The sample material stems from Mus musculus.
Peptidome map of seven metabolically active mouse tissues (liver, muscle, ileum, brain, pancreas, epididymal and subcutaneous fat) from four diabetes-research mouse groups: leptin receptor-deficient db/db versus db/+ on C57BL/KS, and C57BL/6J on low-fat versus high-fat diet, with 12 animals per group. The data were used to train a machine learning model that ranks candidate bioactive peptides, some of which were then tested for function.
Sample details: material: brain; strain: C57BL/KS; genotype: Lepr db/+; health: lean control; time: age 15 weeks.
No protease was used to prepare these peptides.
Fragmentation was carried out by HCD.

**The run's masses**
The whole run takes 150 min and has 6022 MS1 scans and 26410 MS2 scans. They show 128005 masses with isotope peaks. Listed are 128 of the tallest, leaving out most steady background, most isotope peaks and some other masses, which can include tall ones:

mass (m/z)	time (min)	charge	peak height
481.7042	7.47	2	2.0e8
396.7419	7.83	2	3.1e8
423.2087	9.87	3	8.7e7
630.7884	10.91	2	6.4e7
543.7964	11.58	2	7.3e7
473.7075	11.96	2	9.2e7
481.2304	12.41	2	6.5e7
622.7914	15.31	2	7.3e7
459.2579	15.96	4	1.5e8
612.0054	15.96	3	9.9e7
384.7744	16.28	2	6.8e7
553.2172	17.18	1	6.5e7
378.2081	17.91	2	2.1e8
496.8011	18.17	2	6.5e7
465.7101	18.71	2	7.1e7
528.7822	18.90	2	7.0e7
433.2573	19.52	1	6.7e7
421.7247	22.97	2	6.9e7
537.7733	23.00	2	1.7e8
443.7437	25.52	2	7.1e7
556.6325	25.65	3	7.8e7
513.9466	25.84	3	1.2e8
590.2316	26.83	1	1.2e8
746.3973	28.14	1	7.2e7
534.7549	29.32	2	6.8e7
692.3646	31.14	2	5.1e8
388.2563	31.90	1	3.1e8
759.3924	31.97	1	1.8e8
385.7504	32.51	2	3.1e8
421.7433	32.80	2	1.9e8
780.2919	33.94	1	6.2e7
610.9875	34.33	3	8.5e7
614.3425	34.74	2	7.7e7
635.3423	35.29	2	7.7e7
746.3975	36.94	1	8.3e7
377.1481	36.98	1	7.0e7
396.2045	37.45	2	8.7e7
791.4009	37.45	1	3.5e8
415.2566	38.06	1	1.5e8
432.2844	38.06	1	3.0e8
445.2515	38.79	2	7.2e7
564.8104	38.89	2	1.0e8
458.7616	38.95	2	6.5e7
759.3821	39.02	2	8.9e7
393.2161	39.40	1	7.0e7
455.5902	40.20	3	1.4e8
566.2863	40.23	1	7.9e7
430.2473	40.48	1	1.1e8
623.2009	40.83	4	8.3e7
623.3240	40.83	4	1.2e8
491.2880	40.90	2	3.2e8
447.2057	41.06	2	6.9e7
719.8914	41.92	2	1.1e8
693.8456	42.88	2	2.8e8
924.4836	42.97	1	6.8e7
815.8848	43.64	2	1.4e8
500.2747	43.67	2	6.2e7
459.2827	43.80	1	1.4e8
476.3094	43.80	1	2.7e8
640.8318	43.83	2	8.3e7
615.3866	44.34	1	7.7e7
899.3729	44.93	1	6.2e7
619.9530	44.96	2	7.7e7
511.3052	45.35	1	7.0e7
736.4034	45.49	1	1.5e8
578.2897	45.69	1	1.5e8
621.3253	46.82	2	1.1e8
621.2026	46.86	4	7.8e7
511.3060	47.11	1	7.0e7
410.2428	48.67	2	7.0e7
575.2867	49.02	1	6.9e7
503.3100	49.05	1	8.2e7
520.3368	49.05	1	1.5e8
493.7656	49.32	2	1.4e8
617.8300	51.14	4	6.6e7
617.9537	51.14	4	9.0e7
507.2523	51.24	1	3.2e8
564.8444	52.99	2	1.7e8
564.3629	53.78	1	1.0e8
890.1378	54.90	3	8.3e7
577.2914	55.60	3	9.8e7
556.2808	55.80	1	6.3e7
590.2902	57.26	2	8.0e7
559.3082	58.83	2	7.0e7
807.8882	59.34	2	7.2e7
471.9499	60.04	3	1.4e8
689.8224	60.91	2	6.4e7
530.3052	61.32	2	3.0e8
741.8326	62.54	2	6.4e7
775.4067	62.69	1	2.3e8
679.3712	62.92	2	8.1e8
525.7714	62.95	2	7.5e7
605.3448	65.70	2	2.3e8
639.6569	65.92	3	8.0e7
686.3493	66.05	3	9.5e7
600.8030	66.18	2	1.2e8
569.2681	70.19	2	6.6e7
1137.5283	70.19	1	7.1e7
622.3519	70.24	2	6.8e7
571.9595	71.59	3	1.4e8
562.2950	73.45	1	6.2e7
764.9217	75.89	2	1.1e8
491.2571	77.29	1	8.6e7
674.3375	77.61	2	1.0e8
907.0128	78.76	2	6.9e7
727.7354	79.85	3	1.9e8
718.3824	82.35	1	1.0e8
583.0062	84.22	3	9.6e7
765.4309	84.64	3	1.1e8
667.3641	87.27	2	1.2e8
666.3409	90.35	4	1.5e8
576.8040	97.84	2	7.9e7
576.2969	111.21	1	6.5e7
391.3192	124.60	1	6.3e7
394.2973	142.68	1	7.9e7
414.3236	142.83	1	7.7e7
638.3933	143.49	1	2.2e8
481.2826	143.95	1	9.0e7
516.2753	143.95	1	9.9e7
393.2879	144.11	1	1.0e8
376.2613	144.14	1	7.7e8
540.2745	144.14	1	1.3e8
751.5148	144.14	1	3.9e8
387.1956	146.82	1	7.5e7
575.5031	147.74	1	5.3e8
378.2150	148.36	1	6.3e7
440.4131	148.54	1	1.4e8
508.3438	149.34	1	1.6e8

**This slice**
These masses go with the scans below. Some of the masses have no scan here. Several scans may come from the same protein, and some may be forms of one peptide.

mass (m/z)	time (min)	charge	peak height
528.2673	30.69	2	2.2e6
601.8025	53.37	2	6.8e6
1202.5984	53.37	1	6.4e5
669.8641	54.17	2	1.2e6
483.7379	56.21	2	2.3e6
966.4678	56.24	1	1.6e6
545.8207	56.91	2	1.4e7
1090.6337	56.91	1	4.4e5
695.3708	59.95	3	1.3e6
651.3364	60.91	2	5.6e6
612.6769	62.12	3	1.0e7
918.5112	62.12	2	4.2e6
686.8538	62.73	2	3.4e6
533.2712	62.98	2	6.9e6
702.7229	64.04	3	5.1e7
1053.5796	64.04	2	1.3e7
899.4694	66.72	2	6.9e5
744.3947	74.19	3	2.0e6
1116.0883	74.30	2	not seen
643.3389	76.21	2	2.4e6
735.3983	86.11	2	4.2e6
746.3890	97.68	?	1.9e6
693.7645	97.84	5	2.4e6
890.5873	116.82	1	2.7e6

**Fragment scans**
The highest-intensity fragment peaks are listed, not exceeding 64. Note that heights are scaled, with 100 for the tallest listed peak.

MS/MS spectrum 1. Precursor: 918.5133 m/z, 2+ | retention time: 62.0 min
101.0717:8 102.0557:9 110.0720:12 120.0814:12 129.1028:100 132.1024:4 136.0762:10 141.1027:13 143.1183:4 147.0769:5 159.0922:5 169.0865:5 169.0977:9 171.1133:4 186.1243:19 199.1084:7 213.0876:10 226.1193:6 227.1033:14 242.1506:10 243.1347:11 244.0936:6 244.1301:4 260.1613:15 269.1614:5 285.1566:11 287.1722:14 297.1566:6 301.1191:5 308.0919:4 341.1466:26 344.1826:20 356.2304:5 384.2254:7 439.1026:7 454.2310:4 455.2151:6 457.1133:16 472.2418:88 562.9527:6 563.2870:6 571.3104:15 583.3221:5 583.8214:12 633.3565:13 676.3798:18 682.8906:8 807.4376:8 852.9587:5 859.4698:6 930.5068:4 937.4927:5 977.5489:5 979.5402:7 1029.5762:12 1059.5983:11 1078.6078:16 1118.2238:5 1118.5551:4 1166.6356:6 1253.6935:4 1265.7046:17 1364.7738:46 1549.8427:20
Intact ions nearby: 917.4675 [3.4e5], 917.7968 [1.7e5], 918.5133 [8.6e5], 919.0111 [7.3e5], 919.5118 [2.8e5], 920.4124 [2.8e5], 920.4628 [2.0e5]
Peak assignments:
  132.1024 y1 +L
  260.1613 y2 +Q
  472.2418 y4 +PD
  571.3104 y5 +V
  807.4376 y7 +HV
  977.5489 y9 +AV
  1253.6935 y11 +YI
  1549.8427 y14 +PAQ
  287.1722 b3 +TGK
  384.2254 b4 +P
  583.3221 b6 +AQ
  859.4698 b8 +YI
  930.5068 b9 +A
  1029.5762 b10 +V
  1166.6356 b11 +H
  583.8214 b11²⁺
  1265.7046 b12 +V
  633.3565 b12²⁺
  1364.7738 b13 +V
  682.8906 b13²⁺
  852.9587 b16²⁺ +PDQ
  242.1506 y2-H2O
  243.1347 y2-NH3
  454.2310 y4-H2O
  455.2151 y4-NH3
  269.1614 b3-H2O
  356.2304 a4
  141.1027 int. PA-CO
  143.1183 int. AV-CO
  169.0977 int. PA
  171.1133 int. AV
  186.1243 int. GK
  213.0876 int. PD
  244.0936 int. DQ
  297.1566 int. PAQ
  341.1466 int. PDQ
  101.0717 immonium Q
  110.0720 immonium H
  136.0762 immonium Y
Rank 1: TGKPAQYIAVHVVPDQL - near certain

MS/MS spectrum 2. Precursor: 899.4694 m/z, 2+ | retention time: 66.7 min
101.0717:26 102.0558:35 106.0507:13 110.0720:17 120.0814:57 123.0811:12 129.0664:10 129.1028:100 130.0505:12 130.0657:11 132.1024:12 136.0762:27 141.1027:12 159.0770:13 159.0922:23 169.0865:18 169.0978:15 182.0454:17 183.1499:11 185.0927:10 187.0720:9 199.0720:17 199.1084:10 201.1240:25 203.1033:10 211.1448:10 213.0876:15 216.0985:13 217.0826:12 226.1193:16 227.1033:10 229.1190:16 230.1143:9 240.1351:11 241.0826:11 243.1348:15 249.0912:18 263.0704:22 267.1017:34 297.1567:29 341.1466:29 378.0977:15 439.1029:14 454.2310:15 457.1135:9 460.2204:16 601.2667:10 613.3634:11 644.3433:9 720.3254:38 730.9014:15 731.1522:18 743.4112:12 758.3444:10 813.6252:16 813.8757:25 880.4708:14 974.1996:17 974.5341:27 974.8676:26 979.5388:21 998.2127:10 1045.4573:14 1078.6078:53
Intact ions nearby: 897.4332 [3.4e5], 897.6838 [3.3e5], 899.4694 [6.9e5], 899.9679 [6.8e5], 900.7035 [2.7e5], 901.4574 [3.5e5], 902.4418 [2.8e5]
Peak assignments:
  267.1017 y2 +M[Oxidation]T
  720.3254 y6
  169.0978 b2 +PA
  297.1567 b3 +Q
  460.2204 b4 +Y
  644.3433 b6 +IA
  743.4112 b7 +V
  880.4708 b8 +H
  979.5388 b9 +V
  1078.6078 b10 +V
  102.0558 y1-H2O
  203.1033 y2-CH4SO
  249.0912 y2-H2O
  141.1027 a2
  341.1466 int. PDQ
  454.2310 int. PDQL
  601.2667 int. PDQLM[Oxidation]
  101.0717 immonium Q
  110.0720 immonium H
  136.0762 immonium Y
Rank 1: PAQYIAVHVVPDQLM[Oxidation]T - near certain

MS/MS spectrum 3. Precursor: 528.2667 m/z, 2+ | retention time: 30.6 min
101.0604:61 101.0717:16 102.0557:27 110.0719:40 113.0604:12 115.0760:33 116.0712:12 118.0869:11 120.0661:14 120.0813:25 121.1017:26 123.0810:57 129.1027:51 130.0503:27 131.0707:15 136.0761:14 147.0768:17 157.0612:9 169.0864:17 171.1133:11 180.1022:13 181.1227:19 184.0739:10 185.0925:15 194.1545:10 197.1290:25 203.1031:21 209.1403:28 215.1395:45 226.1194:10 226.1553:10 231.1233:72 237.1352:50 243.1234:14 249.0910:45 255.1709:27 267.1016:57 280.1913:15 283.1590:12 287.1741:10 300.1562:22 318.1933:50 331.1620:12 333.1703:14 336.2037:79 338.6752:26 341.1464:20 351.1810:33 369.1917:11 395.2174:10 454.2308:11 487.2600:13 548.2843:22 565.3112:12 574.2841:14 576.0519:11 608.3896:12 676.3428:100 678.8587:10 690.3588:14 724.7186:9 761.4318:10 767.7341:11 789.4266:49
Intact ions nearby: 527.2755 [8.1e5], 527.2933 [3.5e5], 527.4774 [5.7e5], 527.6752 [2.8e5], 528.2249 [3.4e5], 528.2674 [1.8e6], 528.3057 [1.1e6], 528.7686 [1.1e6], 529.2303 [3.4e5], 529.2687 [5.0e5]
Against scan 2, this peptide measures about 742.41 Da lighter. Shared peaks include that scan's y2. Moved by the same mass: that scan's b9 to 237.1352 (b2 here), b10 to 336.2037 (b3 here).
Peak assignments:
  120.0661 y1 +T
  267.1016 y2 +M[Oxidation]
  237.1352 b2 +HV
  336.2037 b3 +V
  548.2843 b5 +PD
  676.3428 b6 +Q
  338.6752 b6²⁺
  789.4266 b7 +L
  395.2174 b7²⁺
  102.0557 y1-H2O
  203.1031 y2-CH4SO
  249.0910 y2-H2O
  318.1933 b3-H2O
  209.1403 a2
  761.4318 a7
  341.1464 int. PDQ
  454.2308 int. PDQL
  101.0717 immonium Q
  110.0719 immonium H
Rank 1: HVVPDQLM[Oxidation]T - very likely

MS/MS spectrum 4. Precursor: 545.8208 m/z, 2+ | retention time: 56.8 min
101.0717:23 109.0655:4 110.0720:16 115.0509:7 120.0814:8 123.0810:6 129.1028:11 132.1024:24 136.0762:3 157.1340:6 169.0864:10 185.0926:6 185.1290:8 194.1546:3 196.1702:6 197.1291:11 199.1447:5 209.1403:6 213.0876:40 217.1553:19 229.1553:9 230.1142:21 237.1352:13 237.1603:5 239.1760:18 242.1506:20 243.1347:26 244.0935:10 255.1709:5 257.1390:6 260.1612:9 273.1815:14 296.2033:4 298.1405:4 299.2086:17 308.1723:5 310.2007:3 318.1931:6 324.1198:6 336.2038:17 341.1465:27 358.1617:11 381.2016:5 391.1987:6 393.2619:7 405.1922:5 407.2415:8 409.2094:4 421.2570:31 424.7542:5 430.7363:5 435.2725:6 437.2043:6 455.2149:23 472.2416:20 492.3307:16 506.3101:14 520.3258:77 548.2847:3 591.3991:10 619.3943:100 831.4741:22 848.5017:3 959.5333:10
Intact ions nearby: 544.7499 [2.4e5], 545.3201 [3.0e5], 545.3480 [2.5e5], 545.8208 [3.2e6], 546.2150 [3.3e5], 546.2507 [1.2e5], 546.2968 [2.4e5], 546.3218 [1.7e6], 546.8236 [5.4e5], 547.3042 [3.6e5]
Relative to scan 1, this peptide measures about 745.38 Da lighter. Recurring here: scan 1's y1, y2 and y4. Moved by the same mass, divided by the ion's charge: that scan's b11 to 421.2570 (b4 here), b12 to 520.3258 (b5 here), b13 to 619.3943 (b6 here), b13²⁺ to 310.2007 (b6²⁺ here).
Peak assignments:
  132.1024 y1 +L
  260.1612 y2 +Q
  472.2416 y4 +PD
  185.1290 b2 +IA
  421.2570 b4 +VH
  520.3258 b5 +V
  619.3943 b6 +V
  310.2007 b6²⁺
  831.4741 b8 +PD
  959.5333 b9 +Q
  242.1506 y2-H2O
  243.1347 y2-NH3
  358.1617 y3-NH3
  455.2149 y4-NH3
  157.1340 a2
  393.2619 a4
  492.3307 a5
  591.3991 a6
  185.0926 int. PD-CO
  197.1291 int. VP
  199.1447 int. VV
  209.1403 int. VH-CO
  213.0876 int. PD
  237.1352 int. VH
  244.0935 int. DQ
  308.1723 int. AVH
  336.2038 int. VHV
  341.1465 int. PDQ
  407.2415 int. AVHV
  435.2725 int. VHVV
  101.0717 immonium Q
  110.0720 immonium H
Rank 1: IAVHVVPDQL - near certain

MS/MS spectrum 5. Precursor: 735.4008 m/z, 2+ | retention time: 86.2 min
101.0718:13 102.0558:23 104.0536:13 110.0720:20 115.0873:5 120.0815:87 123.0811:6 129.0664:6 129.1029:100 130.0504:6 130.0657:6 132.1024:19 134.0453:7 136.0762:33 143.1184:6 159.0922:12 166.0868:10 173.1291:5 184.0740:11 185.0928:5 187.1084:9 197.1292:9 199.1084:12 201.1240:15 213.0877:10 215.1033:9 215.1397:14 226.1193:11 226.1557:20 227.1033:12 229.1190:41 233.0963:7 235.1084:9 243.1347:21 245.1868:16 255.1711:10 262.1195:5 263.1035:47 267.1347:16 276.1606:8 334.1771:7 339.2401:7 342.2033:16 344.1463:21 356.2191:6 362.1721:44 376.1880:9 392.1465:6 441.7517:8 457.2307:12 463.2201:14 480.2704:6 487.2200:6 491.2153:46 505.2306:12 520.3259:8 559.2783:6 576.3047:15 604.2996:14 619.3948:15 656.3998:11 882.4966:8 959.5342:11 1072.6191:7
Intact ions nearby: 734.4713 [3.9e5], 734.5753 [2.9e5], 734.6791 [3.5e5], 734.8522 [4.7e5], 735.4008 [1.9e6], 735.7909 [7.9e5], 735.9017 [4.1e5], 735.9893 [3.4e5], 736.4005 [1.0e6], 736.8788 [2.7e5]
Compared with scan 4, this peptide measures about 379.16 Da heavier. Shared peaks include scan 4's b5, b6 and b9.
Peak assignments:
  166.0868 y1 +F
  267.1347 y2 +T
  520.3259 b5
  619.3948 b6 +V
  959.5342 b9 +PDQ
  480.2704 b9²⁺
  1072.6191 b10 +L
  101.0718 immonium Q
  104.0536 immonium M
  110.0720 immonium H
  120.0815 immonium F
Rank 1: IAVHVVPDQLMTF - near certain

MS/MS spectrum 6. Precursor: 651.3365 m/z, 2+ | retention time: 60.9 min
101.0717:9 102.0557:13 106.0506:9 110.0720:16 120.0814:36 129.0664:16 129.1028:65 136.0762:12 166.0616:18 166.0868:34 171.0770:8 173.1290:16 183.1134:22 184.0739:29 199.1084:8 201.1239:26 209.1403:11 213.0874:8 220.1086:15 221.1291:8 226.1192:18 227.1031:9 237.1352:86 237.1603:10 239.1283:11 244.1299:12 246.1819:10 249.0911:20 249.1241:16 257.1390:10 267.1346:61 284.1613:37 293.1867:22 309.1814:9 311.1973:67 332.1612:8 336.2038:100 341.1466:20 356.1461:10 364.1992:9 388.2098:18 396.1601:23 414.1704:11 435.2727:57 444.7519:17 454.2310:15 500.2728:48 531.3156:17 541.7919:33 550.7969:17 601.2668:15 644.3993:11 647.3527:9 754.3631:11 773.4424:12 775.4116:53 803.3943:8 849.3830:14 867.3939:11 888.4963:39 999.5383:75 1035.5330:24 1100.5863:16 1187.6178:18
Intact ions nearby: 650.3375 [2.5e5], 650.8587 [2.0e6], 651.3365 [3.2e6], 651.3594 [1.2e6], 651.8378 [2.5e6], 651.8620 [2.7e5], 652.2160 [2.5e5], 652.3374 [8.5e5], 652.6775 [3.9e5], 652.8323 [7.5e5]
Peak assignments:
  166.0868 y1 +F
  267.1346 y2 +T
  414.1704 y3 +M[Oxidation]
  867.3939 y7
  237.1352 b2 +VH
  336.2038 b3 +V
  435.2727 b4 +V
  647.3527 b6 +PD
  775.4116 b7 +Q
  388.2098 b7²⁺
  888.4963 b8 +L
  444.7519 b8²⁺
  1035.5330 b9 +M[Oxidation]
  249.1241 y2-H2O
  396.1601 y3-H2O
  803.3943 y7-CH4SO
  849.3830 y7-H2O
  209.1403 a2
  213.0874 int. PD
  249.0911 int. M[Oxidation]T
  341.1466 int. PDQ
  454.2310 int. PDQL
  601.2668 int. PDQLM[Oxidation]
  101.0717 immonium Q
  110.0720 immonium H
  120.0814 immonium F
Rank 1: VHVVPDQLM[Oxidation]TF - near certain
Likely co-fragmented peptide: ISTPEELGLDKV, 2+, precursor 650.86. Ions: b2 201.1239, y2 246.1819, y5 531.3156, y6 644.3993, y7 773.4424, y9 999.5383, y10 1100.5863, y11 1187.6178

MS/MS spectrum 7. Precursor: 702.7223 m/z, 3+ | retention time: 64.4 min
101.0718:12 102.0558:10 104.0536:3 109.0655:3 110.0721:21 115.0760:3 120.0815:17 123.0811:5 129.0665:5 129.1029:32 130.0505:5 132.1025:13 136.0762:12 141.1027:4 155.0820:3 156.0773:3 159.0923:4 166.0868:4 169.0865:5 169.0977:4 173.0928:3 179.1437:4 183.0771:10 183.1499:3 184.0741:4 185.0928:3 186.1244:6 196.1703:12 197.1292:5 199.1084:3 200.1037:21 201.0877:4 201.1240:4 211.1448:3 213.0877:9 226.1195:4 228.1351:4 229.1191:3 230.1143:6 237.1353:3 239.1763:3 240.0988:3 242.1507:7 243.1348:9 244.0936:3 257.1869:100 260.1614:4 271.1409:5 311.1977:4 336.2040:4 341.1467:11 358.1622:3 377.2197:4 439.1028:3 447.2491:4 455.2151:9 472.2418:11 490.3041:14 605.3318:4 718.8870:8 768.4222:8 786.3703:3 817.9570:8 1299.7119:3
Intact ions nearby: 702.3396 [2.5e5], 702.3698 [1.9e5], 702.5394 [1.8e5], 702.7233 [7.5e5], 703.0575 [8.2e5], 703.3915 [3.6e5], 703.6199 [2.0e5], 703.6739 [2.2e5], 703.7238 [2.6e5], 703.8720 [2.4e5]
Against scan 1, the neutral mass is about 270.13 Da heavier. Recurring here: that scan's y1, y2 and y4. Moved by the same mass, divided by the ion's charge: scan 1's b10 to 1299.7119 (b13 here), b11²⁺ to 718.8870 (b14²⁺ here), b12²⁺ to 768.4222 (b15²⁺ here), b13²⁺ to 817.9570 (b16²⁺ here).
Peak assignments:
  132.1025 y1 +L
  260.1614 y2 +Q
  472.2418 y4 +PD
  200.1037 b2 +AQ
  271.1409 b3 +A
  1299.7119 b13
  718.8870 b14²⁺ +H
  768.4222 b15²⁺ +V
  817.9570 b16²⁺ +V
  242.1507 y2-H2O
  243.1348 y2-NH3
  358.1622 y3-NH3
  455.2151 y4-NH3
  183.0771 b2-NH3
  230.1143 int. ATG
  336.2040 int. VHV
  341.1467 int. PDQ
  101.0718 immonium Q
  110.0721 immonium H
  136.0762 immonium Y
Rank 1: AQATGKPAQYIAVHVVPDQL - very likely

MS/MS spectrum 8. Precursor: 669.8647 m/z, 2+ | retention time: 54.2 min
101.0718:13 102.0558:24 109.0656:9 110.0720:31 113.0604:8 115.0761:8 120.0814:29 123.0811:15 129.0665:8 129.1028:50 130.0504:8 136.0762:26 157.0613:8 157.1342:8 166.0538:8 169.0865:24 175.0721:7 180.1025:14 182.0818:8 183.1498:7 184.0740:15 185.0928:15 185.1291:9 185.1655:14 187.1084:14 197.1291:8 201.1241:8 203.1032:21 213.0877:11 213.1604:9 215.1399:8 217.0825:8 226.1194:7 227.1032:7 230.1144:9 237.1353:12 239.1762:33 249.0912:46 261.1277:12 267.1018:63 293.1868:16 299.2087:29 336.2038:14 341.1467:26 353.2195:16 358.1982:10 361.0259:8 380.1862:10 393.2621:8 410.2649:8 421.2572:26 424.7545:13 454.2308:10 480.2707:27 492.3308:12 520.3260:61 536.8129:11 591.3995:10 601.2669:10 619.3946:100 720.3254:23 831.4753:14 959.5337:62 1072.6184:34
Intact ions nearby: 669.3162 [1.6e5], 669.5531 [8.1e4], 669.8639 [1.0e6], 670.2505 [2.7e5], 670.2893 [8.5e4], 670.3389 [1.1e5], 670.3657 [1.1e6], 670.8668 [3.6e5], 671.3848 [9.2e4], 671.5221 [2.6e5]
Against scan 3, the neutral mass is about 283.20 Da heavier. Recurring here: that scan's y2. Moved by the same mass, divided by the ion's charge: that scan's b2 to 520.3260 (b5 here), b3 to 619.3946 (b6 here), b5 to 831.4753 (b8 here), b6 to 959.5337 (b9 here), b6²⁺ to 480.2707 (b9²⁺ here).
Peak assignments:
  267.1018 y2 +M[Oxidation]T
  380.1862 y3 +L
  720.3254 y6 +PDQ
  185.1291 b2 +IA
  421.2572 b4 +VH
  520.3260 b5 +V
  619.3946 b6 +V
  831.4753 b8 +PD
  959.5337 b9 +Q
  480.2707 b9²⁺
  1072.6184 b10 +L
  536.8129 b10²⁺
  102.0558 y1-H2O
  203.1032 y2-CH4SO
  249.0912 y2-H2O
  157.1342 a2
  393.2621 a4
  492.3308 a5
  591.3995 a6
  185.0928 int. PD-CO
  197.1291 int. VP
  213.0877 int. PD
  237.1353 int. VH
  261.1277 int. LM[Oxidation]
  336.2038 int. VHV
  341.1467 int. PDQ
  454.2308 int. PDQL
  601.2669 int. PDQLM[Oxidation]
  101.0718 immonium Q
  110.0720 immonium H
Rank 1: IAVHVVPDQLM[Oxidation]T - near certain

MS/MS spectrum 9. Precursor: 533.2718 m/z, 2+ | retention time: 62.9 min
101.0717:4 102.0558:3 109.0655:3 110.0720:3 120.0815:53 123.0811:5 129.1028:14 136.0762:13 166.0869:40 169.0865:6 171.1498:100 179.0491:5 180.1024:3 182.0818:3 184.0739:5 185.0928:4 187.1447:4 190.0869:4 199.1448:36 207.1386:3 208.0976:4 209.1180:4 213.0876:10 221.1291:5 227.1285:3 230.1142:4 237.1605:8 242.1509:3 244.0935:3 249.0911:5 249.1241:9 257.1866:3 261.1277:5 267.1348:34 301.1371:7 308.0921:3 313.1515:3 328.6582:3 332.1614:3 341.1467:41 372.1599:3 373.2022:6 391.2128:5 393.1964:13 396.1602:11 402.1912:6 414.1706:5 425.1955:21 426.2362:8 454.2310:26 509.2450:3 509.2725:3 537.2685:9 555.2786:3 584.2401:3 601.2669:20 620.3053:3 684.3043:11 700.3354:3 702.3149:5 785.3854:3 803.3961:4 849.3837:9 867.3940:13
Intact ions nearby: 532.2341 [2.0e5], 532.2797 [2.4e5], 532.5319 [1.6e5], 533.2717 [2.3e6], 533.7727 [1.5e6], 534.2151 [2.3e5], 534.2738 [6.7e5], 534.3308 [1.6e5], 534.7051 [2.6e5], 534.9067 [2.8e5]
Relative to scan 6, this peptide measures about 236.13 Da lighter. Recurring here: scan 6's y1, y2, y3 and y7. Moved by the same mass: scan 6's b4 to 199.1448 (b2 here).
Peak assignments:
  166.0869 y1 +F
  267.1348 y2 +T
  414.1706 y3 +M[Oxidation]
  867.3940 y7
  199.1448 b2 +VV
  249.1241 y2-H2O
  396.1602 y3-H2O
  509.2450 y4-H2O
  803.3961 y7-CH4SO
  849.3837 y7-H2O
  171.1498 a2
  185.0928 int. PD-CO
  213.0876 int. PD
  242.1509 int. QL
  244.0935 int. DQ
  249.0911 int. M[Oxidation]T
  261.1277 int. LM[Oxidation]
  341.1467 int. PDQ
  454.2310 int. PDQL
  601.2669 int. PDQLM[Oxidation]
  702.3149 int. PDQLM[Oxidation]T
  101.0717 immonium Q
  120.0815 immonium F
Rank 1: VVPDQLM[Oxidation]TF - likely

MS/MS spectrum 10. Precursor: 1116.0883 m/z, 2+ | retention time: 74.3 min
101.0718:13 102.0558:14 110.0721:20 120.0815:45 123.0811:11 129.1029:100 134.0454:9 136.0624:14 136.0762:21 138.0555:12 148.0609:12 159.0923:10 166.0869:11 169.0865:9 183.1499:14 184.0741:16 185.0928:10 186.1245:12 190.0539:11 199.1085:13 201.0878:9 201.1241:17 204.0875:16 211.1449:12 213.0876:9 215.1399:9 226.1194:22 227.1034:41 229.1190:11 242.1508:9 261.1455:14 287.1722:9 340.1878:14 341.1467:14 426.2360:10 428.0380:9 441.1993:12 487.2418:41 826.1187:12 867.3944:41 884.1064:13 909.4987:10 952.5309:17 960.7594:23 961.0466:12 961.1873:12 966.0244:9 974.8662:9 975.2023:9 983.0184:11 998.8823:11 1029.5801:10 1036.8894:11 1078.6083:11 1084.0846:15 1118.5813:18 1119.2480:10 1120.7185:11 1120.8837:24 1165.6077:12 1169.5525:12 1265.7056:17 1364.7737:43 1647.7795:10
Against scan 6, the neutral mass is about 929.50 Da heavier. The peaks in common include that scan's y1 and y7. Shifted by that mass, divided by the ion's charge: that scan's b3 to 1265.7056 (b12 here), b4 to 1364.7737 (b13 here), b8²⁺ to 909.4987 (b17²⁺ here).
Peak assignments:
  166.0869 y1 +F
  867.3944 y7
  287.1722 b3 +TGK
  1029.5801 b10
  1265.7056 b12 +HV
  1364.7737 b13 +V
  909.4987 b17²⁺
  983.0184 b18²⁺ +M[Oxidation]
  1084.0846 precursor-CH4SO²⁺
  341.1467 int. PDQ
  101.0718 immonium Q
  110.0721 immonium H
  120.0815 immonium F
  136.0762 immonium Y
Rank 1: TGKPAQYIAVHVVPDQLM[Oxidation]TF - very likely

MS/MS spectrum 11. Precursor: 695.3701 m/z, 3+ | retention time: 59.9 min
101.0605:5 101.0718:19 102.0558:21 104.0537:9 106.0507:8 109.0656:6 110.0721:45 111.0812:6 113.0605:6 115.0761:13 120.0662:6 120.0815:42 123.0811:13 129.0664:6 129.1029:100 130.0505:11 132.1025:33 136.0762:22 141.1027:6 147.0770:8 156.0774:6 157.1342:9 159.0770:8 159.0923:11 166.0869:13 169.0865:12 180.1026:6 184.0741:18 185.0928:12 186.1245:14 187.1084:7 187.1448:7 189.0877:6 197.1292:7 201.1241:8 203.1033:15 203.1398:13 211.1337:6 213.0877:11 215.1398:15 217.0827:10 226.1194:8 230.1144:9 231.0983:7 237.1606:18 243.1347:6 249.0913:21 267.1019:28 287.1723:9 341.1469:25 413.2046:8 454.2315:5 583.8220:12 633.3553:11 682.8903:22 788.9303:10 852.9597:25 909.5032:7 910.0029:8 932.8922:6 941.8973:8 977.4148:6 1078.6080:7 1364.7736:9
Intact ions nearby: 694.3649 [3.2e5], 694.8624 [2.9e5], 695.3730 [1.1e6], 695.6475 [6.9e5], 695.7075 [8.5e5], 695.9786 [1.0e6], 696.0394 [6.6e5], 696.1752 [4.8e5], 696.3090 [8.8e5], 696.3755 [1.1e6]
Against scan 10, the neutral mass is about 147.07 Da lighter. The peaks in common include that scan's b3, b13 and b17²⁺.
Peak assignments:
  120.0662 y1 +T
  267.1019 y2 +M[Oxidation]
  159.0770 b2 +TG
  287.1723 b3 +K
  583.8220 b11²⁺
  633.3553 b12²⁺ +V
  1364.7736 b13 +V
  682.8903 b13²⁺
  788.9303 b15²⁺ +PD
  852.9597 b16²⁺ +Q
  909.5032 b17²⁺ +L
  102.0558 y1-H2O
  203.1033 y2-CH4SO
  249.0913 y2-H2O
  341.1469 int. PDQ
  454.2315 int. PDQL
  101.0718 immonium Q
  104.0537 immonium M
  110.0721 immonium H
  136.0762 immonium Y
  910.0029 b17²⁺+i
Rank 1: TGKPAQYIAVHVVPDQLM[Oxidation]T - near certain

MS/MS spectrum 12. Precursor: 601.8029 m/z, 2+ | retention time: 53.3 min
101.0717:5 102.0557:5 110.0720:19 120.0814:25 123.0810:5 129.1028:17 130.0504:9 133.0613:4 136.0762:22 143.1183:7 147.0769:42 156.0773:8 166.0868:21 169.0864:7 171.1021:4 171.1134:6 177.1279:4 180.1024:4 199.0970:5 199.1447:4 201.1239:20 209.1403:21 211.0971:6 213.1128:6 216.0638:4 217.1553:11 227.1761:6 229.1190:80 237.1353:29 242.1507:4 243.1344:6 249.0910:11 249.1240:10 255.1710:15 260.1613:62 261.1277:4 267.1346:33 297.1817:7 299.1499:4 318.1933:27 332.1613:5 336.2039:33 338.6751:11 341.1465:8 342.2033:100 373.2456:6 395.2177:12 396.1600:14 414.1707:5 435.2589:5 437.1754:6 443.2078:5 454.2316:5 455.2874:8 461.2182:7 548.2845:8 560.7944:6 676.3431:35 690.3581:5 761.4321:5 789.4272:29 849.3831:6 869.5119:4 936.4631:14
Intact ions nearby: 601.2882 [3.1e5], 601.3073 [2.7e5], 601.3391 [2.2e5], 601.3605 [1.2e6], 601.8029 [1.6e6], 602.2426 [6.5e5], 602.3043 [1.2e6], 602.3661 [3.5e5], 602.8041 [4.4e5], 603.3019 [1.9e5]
Compared with scan 6, this peptide measures about 99.07 Da lighter. Shared peaks include that scan's y1, y2 and y3. Shifted by that mass, divided by the ion's charge: scan 6's b3 to 237.1353 (b2 here), b4 to 336.2039 (b3 here), b6 to 548.2845 (b5 here), b7 to 676.3431 (b6 here), b7²⁺ to 338.6751 (b6²⁺ here).
Peak assignments:
  166.0868 y1 +F
  267.1346 y2 +T
  414.1707 y3 +M[Oxidation]
  237.1353 b2 +HV
  336.2039 b3 +V
  548.2845 b5 +PD
  676.3431 b6 +Q
  338.6751 b6²⁺
  789.4272 b7 +L
  395.2177 b7²⁺
  936.4631 b8 +M[Oxidation]
  249.1240 y2-H2O
  396.1600 y3-H2O
  849.3831 y7-H2O
  318.1933 b3-H2O
  209.1403 a2
  761.4321 a7
  341.1465 int. PDQ
  454.2316 int. PDQL
  101.0717 immonium Q
  110.0720 immonium H
  120.0814 immonium F
Rank 1: HVVPDQLM[Oxidation]TF - near certain

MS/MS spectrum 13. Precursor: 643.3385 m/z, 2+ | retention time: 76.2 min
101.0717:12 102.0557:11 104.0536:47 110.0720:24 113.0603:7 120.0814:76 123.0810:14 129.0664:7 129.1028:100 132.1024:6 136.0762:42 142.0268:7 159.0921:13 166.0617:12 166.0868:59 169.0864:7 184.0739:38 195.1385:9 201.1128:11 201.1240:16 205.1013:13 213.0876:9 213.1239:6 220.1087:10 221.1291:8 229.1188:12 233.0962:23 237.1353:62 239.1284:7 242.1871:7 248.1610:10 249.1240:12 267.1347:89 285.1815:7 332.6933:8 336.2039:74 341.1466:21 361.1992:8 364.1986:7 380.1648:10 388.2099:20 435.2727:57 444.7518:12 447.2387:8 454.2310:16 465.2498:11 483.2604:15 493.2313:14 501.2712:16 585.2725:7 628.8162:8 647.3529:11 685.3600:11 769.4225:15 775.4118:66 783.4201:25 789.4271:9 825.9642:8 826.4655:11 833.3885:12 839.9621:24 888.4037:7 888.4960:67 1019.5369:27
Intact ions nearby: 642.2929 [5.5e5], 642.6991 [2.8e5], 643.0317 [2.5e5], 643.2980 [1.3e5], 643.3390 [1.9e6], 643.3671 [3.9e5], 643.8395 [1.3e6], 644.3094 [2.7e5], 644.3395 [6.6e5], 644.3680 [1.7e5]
Against scan 6, the neutral mass is about 16.00 Da lighter. Shared peaks include scan 6's b4, b6, b7, b7²⁺, b8, b8²⁺, y1 and y2. Moved by the same mass: scan 6's b9 to 1019.5369.
Peak assignments:
  166.0868 y1 +F
  267.1347 y2 +T
  237.1353 b2 +VH
  336.2039 b3 +V
  435.2727 b4 +V
  647.3529 b6 +PD
  775.4118 b7 +Q
  388.2099 b7²⁺
  888.4960 b8 +L
  444.7518 b8²⁺
  1019.5369 b9 +M
  249.1240 y2-H2O
  380.1648 y3-H2O
  833.3885 y7-H2O
  501.2712 b9-H2O²⁺
  205.1013 int. MT-CO
  213.0876 int. PD
  233.0962 int. MT
  341.1466 int. PDQ
  454.2310 int. PDQL
  585.2725 int. PDQLM
  101.0717 immonium Q
  104.0536 immonium M
  110.0720 immonium H
  120.0814 immonium F
Rank 1: VHVVPDQLMTF - near certain

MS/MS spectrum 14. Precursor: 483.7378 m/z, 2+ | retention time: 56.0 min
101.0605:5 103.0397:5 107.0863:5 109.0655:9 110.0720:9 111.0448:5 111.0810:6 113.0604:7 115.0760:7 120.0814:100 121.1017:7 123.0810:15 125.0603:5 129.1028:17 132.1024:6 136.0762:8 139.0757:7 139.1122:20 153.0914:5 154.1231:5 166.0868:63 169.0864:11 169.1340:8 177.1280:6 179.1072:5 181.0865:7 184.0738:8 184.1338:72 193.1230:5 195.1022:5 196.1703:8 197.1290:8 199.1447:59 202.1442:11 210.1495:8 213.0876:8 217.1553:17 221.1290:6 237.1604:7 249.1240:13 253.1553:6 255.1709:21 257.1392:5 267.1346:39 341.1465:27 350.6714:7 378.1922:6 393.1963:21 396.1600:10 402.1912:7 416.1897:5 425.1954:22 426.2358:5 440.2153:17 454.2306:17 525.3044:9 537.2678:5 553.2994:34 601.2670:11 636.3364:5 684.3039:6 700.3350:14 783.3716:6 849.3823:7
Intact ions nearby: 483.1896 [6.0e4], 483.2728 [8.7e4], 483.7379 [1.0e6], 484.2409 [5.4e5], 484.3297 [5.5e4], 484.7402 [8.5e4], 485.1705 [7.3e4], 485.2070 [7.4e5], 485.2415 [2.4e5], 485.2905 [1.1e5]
Against scan 12, this peptide measures about 236.13 Da lighter. The peaks in common include scan 12's y1 and y2. Shifted by that mass: scan 12's b6 to 440.2153 (b4 here), b7 to 553.2994 (b5 here), b8 to 700.3350 (b6 here).
Peak assignments:
  166.0868 y1 +F
  267.1346 y2 +T
  197.1290 b2 +VP
  440.2153 b4 +DQ
  553.2994 b5 +L
  700.3350 b6 +M[Oxidation]
  249.1240 y2-H2O
  396.1600 y3-H2O
  849.3823 y7-H2O
  636.3364 b6-CH4SO
  783.3716 b7-H2O
  169.1340 a2
  525.3044 a5
  341.1465 int. PDQ
  454.2306 int. PDQL
  601.2670 int. PDQLM[Oxidation]
  120.0814 immonium F
Rank 1: VPDQLM[Oxidation]TF - near certain

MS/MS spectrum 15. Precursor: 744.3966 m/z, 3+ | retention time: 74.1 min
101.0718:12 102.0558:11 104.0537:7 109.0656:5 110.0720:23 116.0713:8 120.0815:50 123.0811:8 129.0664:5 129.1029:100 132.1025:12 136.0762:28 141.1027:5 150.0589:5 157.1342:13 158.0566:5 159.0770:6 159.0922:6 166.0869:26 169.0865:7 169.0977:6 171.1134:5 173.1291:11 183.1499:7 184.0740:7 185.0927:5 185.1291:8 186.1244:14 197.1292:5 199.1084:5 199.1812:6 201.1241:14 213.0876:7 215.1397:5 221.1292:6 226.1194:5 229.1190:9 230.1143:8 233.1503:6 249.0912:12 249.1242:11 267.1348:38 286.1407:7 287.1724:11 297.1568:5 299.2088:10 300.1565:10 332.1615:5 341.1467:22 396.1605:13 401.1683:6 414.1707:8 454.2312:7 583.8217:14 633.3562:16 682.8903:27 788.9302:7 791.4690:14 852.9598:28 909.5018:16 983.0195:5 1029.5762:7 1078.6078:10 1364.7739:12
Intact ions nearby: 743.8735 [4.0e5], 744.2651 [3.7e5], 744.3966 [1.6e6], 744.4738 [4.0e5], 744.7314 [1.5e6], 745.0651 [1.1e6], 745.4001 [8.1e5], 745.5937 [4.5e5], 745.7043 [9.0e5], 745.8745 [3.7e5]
Same neutral mass as scan 10, in a different charge state and at about the same time. The peaks in common include that scan's b3, b10, b13, b17²⁺, b18²⁺ and y1.
Peak assignments:
  166.0869 y1 +F
  267.1348 y2 +T
  414.1707 y3 +M[Oxidation]
  159.0770 b2 +TG
  287.1724 b3 +K
  1029.5762 b10
  583.8217 b11²⁺ +H
  633.3562 b12²⁺ +V
  1364.7739 b13 +V
  682.8903 b13²⁺
  788.9302 b15²⁺ +PD
  852.9598 b16²⁺ +Q
  909.5018 b17²⁺ +L
  983.0195 b18²⁺ +M[Oxidation]
  249.1242 y2-H2O
  396.1605 y3-H2O
  141.1027 int. PA-CO
  157.1342 int. IA-CO
  169.0977 int. PA
  171.1134 int. AV
  185.0927 int. PD-CO
  185.1291 int. IA
  186.1244 int. GK
  197.1292 int. VP
  213.0876 int. PD
  249.0912 int. M[Oxidation]T
  297.1568 int. PAQ
  341.1467 int. PDQ
  454.2312 int. PDQL
  101.0718 immonium Q
  104.0537 immonium M
  110.0720 immonium H
  120.0815 immonium F
  136.0762 immonium Y
Rank 1: TGKPAQYIAVHVVPDQLM[Oxidation]TF - near certain

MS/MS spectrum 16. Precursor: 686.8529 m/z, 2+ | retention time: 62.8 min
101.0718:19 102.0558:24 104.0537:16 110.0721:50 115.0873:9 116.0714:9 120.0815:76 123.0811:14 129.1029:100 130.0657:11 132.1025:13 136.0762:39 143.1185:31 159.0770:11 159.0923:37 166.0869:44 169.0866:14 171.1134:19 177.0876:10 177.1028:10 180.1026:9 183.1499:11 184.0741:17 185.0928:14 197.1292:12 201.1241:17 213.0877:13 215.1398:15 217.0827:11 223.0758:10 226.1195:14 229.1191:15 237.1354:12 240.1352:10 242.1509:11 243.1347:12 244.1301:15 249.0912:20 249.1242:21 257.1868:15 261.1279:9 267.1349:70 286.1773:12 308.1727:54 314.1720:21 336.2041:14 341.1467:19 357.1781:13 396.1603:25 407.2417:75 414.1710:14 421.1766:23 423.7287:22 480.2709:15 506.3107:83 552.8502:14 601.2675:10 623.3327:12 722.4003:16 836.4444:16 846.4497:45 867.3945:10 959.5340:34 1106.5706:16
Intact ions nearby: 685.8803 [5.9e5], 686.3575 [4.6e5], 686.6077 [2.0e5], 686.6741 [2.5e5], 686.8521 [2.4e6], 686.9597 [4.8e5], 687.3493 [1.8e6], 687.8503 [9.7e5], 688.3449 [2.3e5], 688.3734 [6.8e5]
Compared with scan 6, this peptide measures about 71.03 Da heavier. Recurring here: that scan's y1, y2, y3 and y7. Moved by the same mass, divided by the ion's charge: scan 6's b2 to 308.1727 (b3 here), b3 to 407.2417 (b4 here), b4 to 506.3107 (b5 here), b7 to 846.4497 (b8 here), b7²⁺ to 423.7287 (b8²⁺ here).
Peak assignments:
  166.0869 y1 +F
  267.1349 y2 +T
  414.1710 y3 +M[Oxidation]
  867.3945 y7
  171.1134 b2 +AV
  308.1727 b3 +H
  407.2417 b4 +V
  506.3107 b5 +V
  846.4497 b8 +PDQ
  423.7287 b8²⁺
  959.5340 b9 +L
  480.2709 b9²⁺
  1106.5706 b10 +M[Oxidation]
  249.1242 y2-H2O
  396.1603 y3-H2O
  143.1185 a2
  185.0928 int. PD-CO
  197.1292 int. VP
  213.0877 int. PD
  237.1354 int. VH
  242.1509 int. QL
  249.0912 int. M[Oxidation]T
  261.1279 int. LM[Oxidation]
  336.2041 int. VHV
  341.1467 int. PDQ
  357.1781 int. DQL
  601.2675 int. PDQLM[Oxidation]
  101.0718 immonium Q
  104.0537 immonium M
  110.0721 immonium H
  120.0815 immonium F
Rank 1: AVHVVPDQLM[Oxidation]TF - near certain

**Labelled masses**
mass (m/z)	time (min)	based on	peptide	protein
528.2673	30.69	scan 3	HVVPDQLM[Oxidation]T	Mif
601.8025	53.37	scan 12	HVVPDQLM[Oxidation]TF	Mif
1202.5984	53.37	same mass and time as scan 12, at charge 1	HVVPDQLM[Oxidation]TF	Mif
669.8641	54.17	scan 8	IAVHVVPDQLM[Oxidation]T	Mif
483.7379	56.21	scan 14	VPDQLM[Oxidation]TF	Mif
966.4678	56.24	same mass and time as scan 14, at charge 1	VPDQLM[Oxidation]TF	Mif
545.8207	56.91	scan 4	IAVHVVPDQL	Mif
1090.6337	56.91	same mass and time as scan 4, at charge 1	IAVHVVPDQL	Mif
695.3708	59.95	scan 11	TGKPAQYIAVHVVPDQLM[Oxidation]T	Mif
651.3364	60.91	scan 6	VHVVPDQLM[Oxidation]TF	Mif
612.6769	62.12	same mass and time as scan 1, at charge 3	TGKPAQYIAVHVVPDQL	Mif
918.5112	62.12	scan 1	TGKPAQYIAVHVVPDQL	Mif
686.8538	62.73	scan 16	AVHVVPDQLM[Oxidation]TF	Mif
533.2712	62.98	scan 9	VVPDQLM[Oxidation]TF (uncertain)	Mif, if the peptide is right
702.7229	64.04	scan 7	AQATGKPAQYIAVHVVPDQL	Mif
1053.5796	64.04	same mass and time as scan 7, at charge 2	AQATGKPAQYIAVHVVPDQL	Mif
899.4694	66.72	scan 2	PAQYIAVHVVPDQLM[Oxidation]T	Mif
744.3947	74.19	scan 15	TGKPAQYIAVHVVPDQLM[Oxidation]TF	Mif
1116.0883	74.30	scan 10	TGKPAQYIAVHVVPDQLM[Oxidation]TF	Mif
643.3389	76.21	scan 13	VHVVPDQLMTF	Mif
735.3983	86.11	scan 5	IAVHVVPDQLMTF	Mif
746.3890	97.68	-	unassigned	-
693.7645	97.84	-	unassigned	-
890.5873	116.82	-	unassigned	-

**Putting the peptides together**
- Scans 1, 2, 3, 4, 5, 6, 7, 8, 10, 11, 12, 13, 14, 15 and 16: 13 peptides of Macrophage migration inhibitory factor (Mif, P34884). These scans cover residues 28-50 of its 115 residues. Scan 9 may belong here too.